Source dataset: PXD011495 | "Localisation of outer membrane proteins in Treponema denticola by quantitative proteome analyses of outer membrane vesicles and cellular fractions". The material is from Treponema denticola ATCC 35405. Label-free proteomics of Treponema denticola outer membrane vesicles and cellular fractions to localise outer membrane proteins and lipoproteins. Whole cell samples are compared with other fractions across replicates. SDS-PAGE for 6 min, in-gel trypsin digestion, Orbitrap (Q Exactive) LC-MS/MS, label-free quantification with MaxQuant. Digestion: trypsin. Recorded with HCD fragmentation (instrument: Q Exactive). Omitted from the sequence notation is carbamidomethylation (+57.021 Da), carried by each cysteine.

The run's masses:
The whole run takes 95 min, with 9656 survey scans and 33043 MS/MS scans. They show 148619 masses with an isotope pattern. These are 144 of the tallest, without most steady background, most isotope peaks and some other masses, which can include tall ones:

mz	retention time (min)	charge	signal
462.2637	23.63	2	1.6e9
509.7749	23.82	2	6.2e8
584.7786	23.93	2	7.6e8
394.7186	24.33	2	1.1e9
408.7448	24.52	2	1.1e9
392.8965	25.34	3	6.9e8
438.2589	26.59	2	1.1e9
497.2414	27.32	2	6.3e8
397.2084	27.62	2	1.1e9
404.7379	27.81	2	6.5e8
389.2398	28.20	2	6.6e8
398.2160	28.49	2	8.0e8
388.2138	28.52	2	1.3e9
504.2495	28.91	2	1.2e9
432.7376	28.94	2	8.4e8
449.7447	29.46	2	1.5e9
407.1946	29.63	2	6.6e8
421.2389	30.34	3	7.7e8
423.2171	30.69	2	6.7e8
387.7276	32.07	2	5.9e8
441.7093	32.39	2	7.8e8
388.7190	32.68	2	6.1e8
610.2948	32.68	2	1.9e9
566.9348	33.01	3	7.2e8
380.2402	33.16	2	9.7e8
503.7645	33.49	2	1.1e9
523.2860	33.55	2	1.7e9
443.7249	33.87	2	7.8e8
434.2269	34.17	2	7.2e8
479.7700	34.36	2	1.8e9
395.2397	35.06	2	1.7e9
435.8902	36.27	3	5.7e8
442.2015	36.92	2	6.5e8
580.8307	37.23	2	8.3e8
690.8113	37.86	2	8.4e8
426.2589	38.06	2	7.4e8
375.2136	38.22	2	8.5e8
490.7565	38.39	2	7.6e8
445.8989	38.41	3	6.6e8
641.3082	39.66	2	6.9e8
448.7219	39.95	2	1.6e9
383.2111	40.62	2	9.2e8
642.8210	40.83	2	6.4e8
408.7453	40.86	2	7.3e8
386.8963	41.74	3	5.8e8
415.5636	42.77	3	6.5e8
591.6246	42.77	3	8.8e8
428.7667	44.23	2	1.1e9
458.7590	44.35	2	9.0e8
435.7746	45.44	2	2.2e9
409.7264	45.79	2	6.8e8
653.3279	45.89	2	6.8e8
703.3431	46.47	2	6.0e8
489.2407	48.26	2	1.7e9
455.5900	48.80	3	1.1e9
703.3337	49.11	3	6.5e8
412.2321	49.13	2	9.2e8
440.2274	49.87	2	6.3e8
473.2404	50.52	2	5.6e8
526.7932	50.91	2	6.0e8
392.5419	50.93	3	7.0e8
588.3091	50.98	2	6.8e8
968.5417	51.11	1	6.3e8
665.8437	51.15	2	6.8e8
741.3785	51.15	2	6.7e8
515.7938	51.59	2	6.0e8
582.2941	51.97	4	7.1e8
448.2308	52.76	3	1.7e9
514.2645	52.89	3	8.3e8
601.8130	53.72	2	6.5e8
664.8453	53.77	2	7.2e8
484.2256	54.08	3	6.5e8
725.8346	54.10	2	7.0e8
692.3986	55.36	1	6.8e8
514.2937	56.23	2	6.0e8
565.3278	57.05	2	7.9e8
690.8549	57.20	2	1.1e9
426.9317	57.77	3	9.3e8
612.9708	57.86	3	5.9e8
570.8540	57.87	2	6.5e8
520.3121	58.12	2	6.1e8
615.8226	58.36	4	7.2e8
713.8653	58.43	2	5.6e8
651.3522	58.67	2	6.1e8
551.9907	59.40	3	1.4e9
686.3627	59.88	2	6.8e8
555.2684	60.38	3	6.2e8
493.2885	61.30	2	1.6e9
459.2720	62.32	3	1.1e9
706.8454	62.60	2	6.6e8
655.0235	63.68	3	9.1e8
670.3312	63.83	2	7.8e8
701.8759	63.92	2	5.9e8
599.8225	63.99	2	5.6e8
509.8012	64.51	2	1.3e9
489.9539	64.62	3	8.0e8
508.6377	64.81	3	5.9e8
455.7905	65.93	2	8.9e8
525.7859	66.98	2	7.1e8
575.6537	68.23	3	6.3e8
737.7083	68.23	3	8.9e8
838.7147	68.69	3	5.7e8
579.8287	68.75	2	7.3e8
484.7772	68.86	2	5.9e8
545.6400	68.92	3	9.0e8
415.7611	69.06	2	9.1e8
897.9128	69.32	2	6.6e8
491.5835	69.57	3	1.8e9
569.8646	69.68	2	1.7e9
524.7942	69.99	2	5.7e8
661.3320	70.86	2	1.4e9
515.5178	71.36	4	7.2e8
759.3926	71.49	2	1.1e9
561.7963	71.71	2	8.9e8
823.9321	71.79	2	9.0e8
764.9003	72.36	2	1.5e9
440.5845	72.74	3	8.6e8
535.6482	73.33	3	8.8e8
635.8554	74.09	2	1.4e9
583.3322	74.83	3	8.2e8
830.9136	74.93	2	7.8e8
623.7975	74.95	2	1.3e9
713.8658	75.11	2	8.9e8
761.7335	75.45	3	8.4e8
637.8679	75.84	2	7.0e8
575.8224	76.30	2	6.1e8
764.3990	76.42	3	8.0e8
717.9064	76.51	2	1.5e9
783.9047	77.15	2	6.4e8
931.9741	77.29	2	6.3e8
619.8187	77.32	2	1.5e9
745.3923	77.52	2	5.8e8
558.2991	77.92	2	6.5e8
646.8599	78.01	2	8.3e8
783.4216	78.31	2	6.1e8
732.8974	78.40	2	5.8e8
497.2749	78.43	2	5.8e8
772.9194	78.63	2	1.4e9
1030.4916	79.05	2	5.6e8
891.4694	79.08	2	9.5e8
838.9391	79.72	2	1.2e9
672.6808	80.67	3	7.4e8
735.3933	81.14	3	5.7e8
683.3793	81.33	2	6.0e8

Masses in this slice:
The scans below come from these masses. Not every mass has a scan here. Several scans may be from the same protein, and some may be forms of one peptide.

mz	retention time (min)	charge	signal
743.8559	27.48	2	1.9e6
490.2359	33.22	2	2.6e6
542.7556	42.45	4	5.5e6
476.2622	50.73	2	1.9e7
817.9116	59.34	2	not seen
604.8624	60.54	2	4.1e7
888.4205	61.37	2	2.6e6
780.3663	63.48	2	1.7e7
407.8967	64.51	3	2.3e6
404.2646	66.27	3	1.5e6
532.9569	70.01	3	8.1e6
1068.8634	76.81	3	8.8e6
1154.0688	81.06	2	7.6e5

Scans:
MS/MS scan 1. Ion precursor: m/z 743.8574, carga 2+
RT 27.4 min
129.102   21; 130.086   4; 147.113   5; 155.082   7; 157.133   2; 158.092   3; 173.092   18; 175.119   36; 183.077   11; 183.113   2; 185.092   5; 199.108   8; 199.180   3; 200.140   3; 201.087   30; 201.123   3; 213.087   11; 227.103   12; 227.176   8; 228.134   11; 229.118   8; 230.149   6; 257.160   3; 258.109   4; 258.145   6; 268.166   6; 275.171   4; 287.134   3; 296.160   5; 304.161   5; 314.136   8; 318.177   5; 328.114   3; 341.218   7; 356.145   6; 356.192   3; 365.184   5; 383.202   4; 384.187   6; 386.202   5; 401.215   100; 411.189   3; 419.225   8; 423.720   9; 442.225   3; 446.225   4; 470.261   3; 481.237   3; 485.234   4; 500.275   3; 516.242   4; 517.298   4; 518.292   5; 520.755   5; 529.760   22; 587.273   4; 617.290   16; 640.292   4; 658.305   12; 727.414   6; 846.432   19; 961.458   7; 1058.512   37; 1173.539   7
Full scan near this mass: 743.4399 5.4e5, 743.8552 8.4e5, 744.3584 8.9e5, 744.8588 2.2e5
Sequence: EAIDPDTKTDPER
Probability correct: 99%
Source protein: Uncharacterized protein (TDE_0025, Q73RR0)
What each peak is: 175.119 (y1); 304.161 (y2); 401.215 (y3); 516.242 (y4); 617.290 (y5); 846.432 (y7); 423.720 (y7(2+)); 961.458 (y8); 481.237 (y8(2+)); 1058.512 (y9); 529.760 (y9(2+)); 1173.539 (y10); 587.273 (y10(2+)); 201.087 (b2); 158.092 (y1-NH3); 287.134 (y2-NH3); 383.202 (y3-H2O); 384.187 (y3-NH3); 520.755 (y9-H2O(2+)); 183.077 (b2-H2O); 296.160 (b3-H2O); 411.189 (b4-H2O); 173.092 (a2); 185.092 (int(DP-CO)); 199.108 (int(PE-CO)); 201.123 (int(ID-CO)); 213.087 (int(DP)); 227.103 (int(PE)); 229.118 (int(ID)); 230.149 (int(TK)); 314.136 (int(PDT)); 328.114 (int(DPD)); 446.225 (int(DTKT)); 658.305 (int(PDTKTD))

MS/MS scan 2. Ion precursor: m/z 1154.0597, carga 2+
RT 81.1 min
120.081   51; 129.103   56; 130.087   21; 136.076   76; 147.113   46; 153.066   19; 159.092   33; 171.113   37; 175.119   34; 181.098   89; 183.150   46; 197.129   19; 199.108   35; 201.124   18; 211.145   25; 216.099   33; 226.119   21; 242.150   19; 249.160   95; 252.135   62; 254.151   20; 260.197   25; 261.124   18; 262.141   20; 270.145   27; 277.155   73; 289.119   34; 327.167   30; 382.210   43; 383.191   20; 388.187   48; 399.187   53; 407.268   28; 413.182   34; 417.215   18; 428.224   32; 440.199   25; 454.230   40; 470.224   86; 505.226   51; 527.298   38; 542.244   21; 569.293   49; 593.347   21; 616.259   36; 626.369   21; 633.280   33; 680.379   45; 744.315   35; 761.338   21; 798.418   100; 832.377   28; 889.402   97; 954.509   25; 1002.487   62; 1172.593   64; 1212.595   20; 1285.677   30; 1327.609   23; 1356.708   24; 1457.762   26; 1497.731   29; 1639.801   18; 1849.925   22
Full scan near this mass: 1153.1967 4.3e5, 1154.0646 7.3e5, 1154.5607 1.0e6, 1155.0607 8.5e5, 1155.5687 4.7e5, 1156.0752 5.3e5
Sequence: GMPTAPLSEDEEGTLVSWFLK
Probability correct: 90%
Source protein: RNA pseudouridylate synthase (TDE_1083, Q73NR9)
What each peak is: 147.113 (y1); 260.197 (y2); 407.268 (y3); 593.347 (y4); 680.379 (y5); 1639.801 (y14); 1849.925 (y16); 129.103 (y1-H2O); 130.087 (y1-NH3); 440.199 (b5-H2O); 120.081 (imm F); 159.092 (imm W)

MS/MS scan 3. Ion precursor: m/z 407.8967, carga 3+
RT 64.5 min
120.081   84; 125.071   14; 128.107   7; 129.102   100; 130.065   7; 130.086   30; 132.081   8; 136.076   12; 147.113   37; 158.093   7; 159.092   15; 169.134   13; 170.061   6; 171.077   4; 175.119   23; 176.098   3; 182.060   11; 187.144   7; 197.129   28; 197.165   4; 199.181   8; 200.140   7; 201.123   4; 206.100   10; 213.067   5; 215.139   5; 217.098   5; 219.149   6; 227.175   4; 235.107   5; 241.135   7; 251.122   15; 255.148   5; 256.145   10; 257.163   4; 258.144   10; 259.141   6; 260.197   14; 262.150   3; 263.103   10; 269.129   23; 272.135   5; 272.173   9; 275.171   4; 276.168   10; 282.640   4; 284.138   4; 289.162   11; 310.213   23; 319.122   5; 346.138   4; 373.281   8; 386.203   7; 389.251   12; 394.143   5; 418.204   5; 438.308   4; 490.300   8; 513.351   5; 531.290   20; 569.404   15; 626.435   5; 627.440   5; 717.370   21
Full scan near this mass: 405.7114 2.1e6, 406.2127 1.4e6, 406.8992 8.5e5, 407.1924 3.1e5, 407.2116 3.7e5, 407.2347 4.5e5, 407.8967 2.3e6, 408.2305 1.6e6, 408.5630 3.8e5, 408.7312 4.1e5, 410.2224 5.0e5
Sequence: MFDMKPVIIK
Probability correct: 99%
Source protein: Uncharacterized protein (TDE_0025, Q73RR0)
What each peak is: 147.113 (y1); 260.197 (y2); 373.281 (y3); 187.144 (y3(2+)); 569.404 (y5); 394.143 (b3); 129.102 (y1-H2O); 130.086 (y1-NH3); 251.122 (a2); 310.213 (int(PVI)); 438.308 (int(KPVI)); 120.081 (imm F)

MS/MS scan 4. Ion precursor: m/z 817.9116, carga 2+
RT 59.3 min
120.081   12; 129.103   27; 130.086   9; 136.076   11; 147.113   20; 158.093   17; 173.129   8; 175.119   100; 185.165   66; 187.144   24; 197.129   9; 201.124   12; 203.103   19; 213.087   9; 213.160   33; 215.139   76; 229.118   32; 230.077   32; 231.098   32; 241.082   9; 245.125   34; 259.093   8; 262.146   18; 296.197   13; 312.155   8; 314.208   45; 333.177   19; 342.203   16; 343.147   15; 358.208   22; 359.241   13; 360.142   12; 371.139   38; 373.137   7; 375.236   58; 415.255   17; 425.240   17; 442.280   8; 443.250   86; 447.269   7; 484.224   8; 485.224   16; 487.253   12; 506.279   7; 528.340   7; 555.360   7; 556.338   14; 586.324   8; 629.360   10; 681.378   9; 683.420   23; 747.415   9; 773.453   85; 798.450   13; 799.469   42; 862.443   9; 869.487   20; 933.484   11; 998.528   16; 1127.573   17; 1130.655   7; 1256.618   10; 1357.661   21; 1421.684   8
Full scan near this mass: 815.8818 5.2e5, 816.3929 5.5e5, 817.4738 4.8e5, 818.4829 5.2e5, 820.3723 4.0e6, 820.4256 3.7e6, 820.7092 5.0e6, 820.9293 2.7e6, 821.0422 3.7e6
Sequence: VITEEEADQLM[+15.9949]AIR as its M+1 isotope
Probability correct: 99%
Source protein: Adenosine/AMP deaminase family protein (TDE_0188, Q73RA3)
What each peak is: 175.119 (y1); 359.241 (y3); 506.279 (y4); 747.415 (y6); 862.443 (y7); 933.484 (y8); 213.160 (b2); 314.208 (b3); 443.250 (b4); 158.093 (y1-NH3); 442.280 (y4-CH4SO); 555.360 (y5-CH4SO); 683.420 (y6-CH4SO); 798.450 (y7-CH4SO); 869.487 (y8-CH4SO); 998.528 (y9-CH4SO); 1127.573 (y10-CH4SO); 1256.618 (y11-CH4SO); 1357.661 (y12-CH4SO); 296.197 (b3-H2O); 425.240 (b4-H2O); 185.165 (a2); 415.255 (a4); 360.142 (int(TEE))

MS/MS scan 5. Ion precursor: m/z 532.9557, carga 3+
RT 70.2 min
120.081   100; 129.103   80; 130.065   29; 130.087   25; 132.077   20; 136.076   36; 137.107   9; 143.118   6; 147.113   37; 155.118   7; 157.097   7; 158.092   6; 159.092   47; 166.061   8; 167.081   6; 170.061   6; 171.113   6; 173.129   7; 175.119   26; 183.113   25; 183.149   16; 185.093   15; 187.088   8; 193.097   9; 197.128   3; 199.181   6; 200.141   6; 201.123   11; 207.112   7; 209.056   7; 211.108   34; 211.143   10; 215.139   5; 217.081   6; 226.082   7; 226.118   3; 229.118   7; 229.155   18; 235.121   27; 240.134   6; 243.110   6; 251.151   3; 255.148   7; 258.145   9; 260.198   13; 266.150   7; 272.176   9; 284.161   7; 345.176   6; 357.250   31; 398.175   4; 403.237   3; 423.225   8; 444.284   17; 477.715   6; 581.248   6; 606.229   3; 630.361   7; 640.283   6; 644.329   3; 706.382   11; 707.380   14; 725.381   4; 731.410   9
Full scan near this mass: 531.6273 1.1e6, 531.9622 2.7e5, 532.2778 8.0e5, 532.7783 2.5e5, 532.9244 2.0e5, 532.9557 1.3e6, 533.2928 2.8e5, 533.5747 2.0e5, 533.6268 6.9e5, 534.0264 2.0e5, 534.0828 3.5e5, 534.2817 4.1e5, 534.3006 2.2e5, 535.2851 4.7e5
Sequence: NQPHYILTWSPLK
Probability correct: 99%
Source protein: Uncharacterized protein (TDE_0025, Q73RR0)
What each peak is: 147.113 (y1); 260.198 (y2); 357.250 (y3); 444.284 (y4); 630.361 (y5); 731.410 (y6); 243.110 (b2); 640.283 (b5); 129.103 (y1-H2O); 130.087 (y1-NH3); 226.082 (b2-NH3); 136.076 (imm Y); 159.092 (imm W)

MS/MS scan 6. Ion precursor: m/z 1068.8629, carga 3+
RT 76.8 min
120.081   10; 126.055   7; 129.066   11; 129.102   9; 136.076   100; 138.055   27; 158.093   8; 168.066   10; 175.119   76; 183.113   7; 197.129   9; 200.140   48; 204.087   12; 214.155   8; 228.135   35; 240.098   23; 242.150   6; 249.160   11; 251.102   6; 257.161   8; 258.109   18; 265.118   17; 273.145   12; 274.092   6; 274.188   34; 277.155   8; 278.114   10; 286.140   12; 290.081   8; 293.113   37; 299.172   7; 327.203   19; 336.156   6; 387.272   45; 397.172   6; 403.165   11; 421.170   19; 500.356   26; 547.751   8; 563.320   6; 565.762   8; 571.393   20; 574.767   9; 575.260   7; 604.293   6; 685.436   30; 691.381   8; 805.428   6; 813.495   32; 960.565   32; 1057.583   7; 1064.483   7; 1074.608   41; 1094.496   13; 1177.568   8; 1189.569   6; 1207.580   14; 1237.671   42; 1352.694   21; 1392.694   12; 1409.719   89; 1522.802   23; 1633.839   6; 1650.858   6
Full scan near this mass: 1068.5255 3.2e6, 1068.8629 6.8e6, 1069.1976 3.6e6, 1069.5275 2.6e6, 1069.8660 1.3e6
Sequence: no confident match

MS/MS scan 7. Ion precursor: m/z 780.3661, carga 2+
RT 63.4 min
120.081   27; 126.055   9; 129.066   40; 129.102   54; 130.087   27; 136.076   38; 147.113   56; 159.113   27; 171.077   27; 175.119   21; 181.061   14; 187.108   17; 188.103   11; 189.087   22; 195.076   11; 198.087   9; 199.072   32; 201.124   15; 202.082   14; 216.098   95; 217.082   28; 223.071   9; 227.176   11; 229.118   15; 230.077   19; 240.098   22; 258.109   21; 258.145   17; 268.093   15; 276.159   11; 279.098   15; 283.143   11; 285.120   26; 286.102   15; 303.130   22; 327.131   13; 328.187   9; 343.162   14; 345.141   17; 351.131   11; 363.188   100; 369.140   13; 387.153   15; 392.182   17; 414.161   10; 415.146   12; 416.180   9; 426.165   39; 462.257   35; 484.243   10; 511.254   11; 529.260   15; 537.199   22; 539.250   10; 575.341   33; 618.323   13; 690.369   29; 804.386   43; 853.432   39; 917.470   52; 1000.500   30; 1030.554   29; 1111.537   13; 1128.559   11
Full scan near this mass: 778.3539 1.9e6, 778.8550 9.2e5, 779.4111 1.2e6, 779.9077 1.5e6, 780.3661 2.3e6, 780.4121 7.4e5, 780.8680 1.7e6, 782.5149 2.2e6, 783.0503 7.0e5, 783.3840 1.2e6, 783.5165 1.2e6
Sequence: TNSEQFYDLVSEK
Probability correct: 99%
Source protein: Adenosine/AMP deaminase family protein (TDE_0188, Q73RA3)
What each peak is: 147.113 (y1); 276.159 (y2); 363.188 (y3); 462.257 (y4); 575.341 (y5); 690.369 (y6); 853.432 (y7); 1000.500 (y8); 1128.559 (y9); 216.098 (b2); 303.130 (b3); 129.102 (y1-H2O); 130.087 (y1-NH3); 258.145 (y2-H2O); 1111.537 (y9-NH3); 198.087 (b2-H2O); 199.072 (b2-NH3); 285.120 (b3-H2O); 286.102 (b3-NH3); 414.161 (b4-H2O); 415.146 (b4-NH3); 188.103 (a2); 159.113 (int(VS-CO)); 187.108 (int(VS)); 189.087 (int(SE-CO)); 201.124 (int(DL-CO)); 202.082 (int(NS)); 217.082 (int(SE)); 229.118 (int(DL)); 240.098 (int(EQ-H2O)); 258.109 (int(EQ)); 279.098 (int(YD)); 327.131 (int(SEQ-H2O)); 328.187 (int(DLV)); 345.141 (int(SEQ)); 392.182 (int(YDL)); 426.165 (int(FYD)); 539.250 (int(FYDL)); 120.081 (imm F); 136.076 (imm Y)

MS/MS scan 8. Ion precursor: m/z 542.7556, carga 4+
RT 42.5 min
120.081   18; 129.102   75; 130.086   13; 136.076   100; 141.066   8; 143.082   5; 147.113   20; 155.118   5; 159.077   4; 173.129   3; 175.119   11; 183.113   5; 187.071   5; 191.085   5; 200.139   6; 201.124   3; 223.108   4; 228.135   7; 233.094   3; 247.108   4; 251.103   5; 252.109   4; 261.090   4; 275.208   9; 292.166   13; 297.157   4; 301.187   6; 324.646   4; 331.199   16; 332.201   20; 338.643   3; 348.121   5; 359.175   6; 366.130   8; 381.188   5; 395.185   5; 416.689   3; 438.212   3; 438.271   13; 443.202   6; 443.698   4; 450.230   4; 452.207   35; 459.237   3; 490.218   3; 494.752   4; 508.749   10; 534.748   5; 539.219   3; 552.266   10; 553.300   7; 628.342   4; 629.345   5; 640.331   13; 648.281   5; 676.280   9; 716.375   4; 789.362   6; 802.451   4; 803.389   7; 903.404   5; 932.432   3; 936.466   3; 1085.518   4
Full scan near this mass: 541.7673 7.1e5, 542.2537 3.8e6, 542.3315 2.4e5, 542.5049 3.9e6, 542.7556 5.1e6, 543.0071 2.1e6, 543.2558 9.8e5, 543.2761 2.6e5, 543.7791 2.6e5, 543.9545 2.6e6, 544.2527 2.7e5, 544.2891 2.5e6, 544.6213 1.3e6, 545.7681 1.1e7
Sequence: ADTHNHLNLSMEYSDYKK as its M+2 isotope
Probability correct: 99%
Source protein: Adenosine/AMP deaminase family protein (TDE_0188, Q73RA3)
What each peak is: 147.113 (y1); 275.208 (y2); 438.271 (y3); 553.300 (y4); 640.331 (y5); 803.389 (y6); 932.432 (y7); 187.071 (b2); 539.219 (b5); 676.280 (b6); 338.643 (b6(2+)); 789.362 (b7); 395.185 (b7(2+)); 903.404 (b8); 452.207 (b8(2+)); 508.749 (b9(2+)); 552.266 (b10(2+)); 129.102 (y1-H2O); 130.086 (y1-NH3); 443.202 (b8-H2O(2+)); 443.698 (b8-NH3(2+)); 1085.518 (b10-H2O); 159.077 (a2); 648.281 (a6); 173.129 (int(LS-CO)); 183.113 (int(LS-H2O)); 200.139 (int(LN-CO)); 201.124 (int(LS)); 223.108 (int(YS-CO)); 228.135 (int(LN)); 233.094 (int(ME-CO)); 251.103 (int(YS)); 252.109 (int(HN)); 261.090 (int(ME)); 292.166 (int(YK)); 348.121 (int(SME)); 366.130 (int(YSD)); 490.218 (int(THNH)); 136.076 (imm Y)

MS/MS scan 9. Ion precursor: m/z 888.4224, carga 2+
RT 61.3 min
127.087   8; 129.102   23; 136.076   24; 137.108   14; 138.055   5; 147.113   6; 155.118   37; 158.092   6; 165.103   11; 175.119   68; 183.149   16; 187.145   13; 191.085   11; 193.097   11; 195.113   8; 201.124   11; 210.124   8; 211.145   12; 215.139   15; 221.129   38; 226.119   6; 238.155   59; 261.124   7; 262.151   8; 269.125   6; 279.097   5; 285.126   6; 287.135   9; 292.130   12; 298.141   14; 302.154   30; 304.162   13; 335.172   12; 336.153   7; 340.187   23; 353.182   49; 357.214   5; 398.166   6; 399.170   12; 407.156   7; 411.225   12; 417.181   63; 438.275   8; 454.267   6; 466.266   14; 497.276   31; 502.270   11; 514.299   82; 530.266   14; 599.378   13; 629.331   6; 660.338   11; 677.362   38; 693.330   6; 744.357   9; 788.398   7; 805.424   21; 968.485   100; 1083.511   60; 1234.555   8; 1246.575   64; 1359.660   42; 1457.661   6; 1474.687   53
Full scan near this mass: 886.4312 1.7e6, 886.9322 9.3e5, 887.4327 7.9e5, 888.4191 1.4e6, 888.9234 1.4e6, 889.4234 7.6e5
Sequence: no peptide assigned

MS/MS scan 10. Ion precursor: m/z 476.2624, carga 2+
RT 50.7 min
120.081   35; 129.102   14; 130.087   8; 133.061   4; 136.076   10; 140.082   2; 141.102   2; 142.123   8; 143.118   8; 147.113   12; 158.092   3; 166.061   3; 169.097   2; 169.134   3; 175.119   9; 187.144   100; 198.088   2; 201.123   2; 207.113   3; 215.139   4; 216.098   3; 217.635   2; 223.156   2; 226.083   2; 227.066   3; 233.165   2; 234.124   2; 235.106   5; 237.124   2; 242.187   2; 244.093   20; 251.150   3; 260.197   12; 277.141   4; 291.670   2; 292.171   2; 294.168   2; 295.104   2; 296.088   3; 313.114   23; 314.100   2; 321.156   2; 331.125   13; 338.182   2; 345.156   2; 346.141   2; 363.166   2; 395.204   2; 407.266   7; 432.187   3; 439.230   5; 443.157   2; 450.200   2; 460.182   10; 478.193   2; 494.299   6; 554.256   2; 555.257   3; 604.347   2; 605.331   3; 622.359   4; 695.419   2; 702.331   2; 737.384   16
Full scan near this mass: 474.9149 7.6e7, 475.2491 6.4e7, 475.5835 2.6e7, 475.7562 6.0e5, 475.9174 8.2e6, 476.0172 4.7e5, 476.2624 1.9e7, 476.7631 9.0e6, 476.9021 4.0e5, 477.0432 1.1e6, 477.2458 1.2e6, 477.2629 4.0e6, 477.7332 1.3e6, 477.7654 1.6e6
Sequence: TIDQSFLK
Probability correct: 99%
Source protein: Adenosine/AMP deaminase family protein (TDE_0188, Q73RA3)
What each peak is: 147.113 (y1); 260.197 (y2); 407.266 (y3); 494.299 (y4); 622.359 (y5); 737.384 (y6); 215.139 (b2); 129.102 (y1-H2O); 130.087 (y1-NH3); 242.187 (y2-H2O); 604.347 (y5-H2O); 605.331 (y5-NH3); 187.144 (a2); 198.088 (int(QS-H2O)); 207.113 (int(SF-CO)); 216.098 (int(QS)); 235.106 (int(SF)); 244.093 (int(DQ)); 313.114 (int(DQS-H2O)); 331.125 (int(DQS)); 345.156 (int(QSF-H2O)); 363.166 (int(QSF)); 478.193 (int(DQSF)); 120.081 (imm F)

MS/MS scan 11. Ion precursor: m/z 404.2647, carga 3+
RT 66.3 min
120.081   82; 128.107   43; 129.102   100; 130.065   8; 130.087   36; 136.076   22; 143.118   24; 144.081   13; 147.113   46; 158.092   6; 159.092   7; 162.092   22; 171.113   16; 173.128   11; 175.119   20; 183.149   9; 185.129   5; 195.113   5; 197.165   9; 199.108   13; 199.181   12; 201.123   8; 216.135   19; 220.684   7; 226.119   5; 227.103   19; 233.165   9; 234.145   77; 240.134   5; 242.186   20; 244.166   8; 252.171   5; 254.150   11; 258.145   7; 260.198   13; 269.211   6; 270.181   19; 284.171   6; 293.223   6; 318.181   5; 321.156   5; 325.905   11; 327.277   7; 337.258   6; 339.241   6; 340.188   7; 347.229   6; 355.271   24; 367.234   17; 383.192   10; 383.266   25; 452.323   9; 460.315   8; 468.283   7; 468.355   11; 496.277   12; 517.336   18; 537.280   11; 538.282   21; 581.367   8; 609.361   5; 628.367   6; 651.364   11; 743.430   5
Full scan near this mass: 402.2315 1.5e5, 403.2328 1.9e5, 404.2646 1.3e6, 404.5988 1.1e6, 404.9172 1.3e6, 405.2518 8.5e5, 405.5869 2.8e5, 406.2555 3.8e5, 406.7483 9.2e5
Sequence: IKIIPELGISK
Probability correct: 98%
Source protein: Adenosine/AMP deaminase family protein (TDE_0188, Q73RA3)
What each peak is: 147.113 (y1); 234.145 (y2); 347.229 (y3); 517.336 (y5); 743.430 (y7); 242.186 (b2); 355.271 (b3); 468.355 (b4); 129.102 (y1-H2O); 130.087 (y1-NH3); 216.135 (y2-H2O); 628.367 (y6-H2O); 337.258 (b3-H2O); 327.277 (a3); 240.134 (int(GIS-H2O)); 258.145 (int(GIS)); 340.188 (int(IPE)); 452.323 (int(KIIP))

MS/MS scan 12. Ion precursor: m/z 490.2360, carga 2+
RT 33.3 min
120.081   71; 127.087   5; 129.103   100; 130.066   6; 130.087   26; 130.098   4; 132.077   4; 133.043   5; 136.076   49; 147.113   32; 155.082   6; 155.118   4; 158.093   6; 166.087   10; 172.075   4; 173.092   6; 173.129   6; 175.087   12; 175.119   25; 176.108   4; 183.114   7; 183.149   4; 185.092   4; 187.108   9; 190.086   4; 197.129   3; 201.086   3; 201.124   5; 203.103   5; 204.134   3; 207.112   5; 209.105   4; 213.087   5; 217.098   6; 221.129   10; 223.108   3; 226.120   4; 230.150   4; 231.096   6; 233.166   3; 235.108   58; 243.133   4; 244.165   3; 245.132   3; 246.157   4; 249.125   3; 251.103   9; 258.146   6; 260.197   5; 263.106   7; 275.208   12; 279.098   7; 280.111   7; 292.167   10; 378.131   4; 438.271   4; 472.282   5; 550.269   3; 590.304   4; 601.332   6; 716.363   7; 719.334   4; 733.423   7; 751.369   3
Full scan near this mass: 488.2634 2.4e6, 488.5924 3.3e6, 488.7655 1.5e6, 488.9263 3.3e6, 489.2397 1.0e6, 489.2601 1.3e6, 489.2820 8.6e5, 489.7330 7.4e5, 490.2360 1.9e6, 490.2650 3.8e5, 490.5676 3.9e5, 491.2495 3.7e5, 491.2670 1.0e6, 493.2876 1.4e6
Sequence: DFDYYKK as its M+1 isotope
Probability correct: 98%
Source protein: Adenosine/AMP deaminase family protein (TDE_0188, Q73RA3)
What each peak is: 147.113 (y1); 275.208 (y2); 438.271 (y3); 601.332 (y4); 716.363 (y5); 263.106 (b2); 378.131 (b3); 129.103 (y1-H2O); 130.087 (y1-NH3); 235.108 (a2); 251.103 (int(DY-CO)); 279.098 (int(DY)); 292.167 (int(YK)); 120.081 (imm F); 136.076 (imm Y)

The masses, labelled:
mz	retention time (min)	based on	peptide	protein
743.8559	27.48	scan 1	EAIDPDTKTDPER	Uncharacterized protein (Q73RR0)
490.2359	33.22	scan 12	DFDYYKK as its M+1 isotope	Adenosine/AMP deaminase family protein (Q73RA3)
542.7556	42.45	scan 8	ADTHNHLNLSMEYSDYKK as its M+2 isotope	Adenosine/AMP deaminase family protein (Q73RA3)
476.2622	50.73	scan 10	TIDQSFLK	Adenosine/AMP deaminase family protein (Q73RA3)
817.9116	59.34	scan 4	VITEEEADQLM[+15.9949]AIR as its M+1 isotope	Adenosine/AMP deaminase family protein (Q73RA3)
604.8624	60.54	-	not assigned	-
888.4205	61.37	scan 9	not assigned	-
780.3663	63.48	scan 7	TNSEQFYDLVSEK	Adenosine/AMP deaminase family protein (Q73RA3)
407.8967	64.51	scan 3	MFDMKPVIIK	Uncharacterized protein (Q73RR0)
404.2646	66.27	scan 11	IKIIPELGISK	Adenosine/AMP deaminase family protein (Q73RA3)
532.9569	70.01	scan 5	NQPHYILTWSPLK	Uncharacterized protein (Q73RR0)
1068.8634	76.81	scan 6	not assigned	-
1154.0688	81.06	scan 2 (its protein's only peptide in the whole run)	GMPTAPLSEDEEGTLVSWFLK	RNA pseudouridylate synthase (Q73NR9) (rests on one peptide)

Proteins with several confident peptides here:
- Scans 1, 3 and 5: 3 peptides of Uncharacterized protein (TDE_0025, Q73RR0). These scans cover residues 1-10, 15-27 and 75-87 of its 152 residues.
- Scans 4, 7, 8, 10, 11 and 12: 6 peptides of Adenosine/AMP deaminase family protein (TDE_0188, Q73RA3). These scans cover residues 3-9, 13-30, 120-138 and 273-299 of its 299 residues.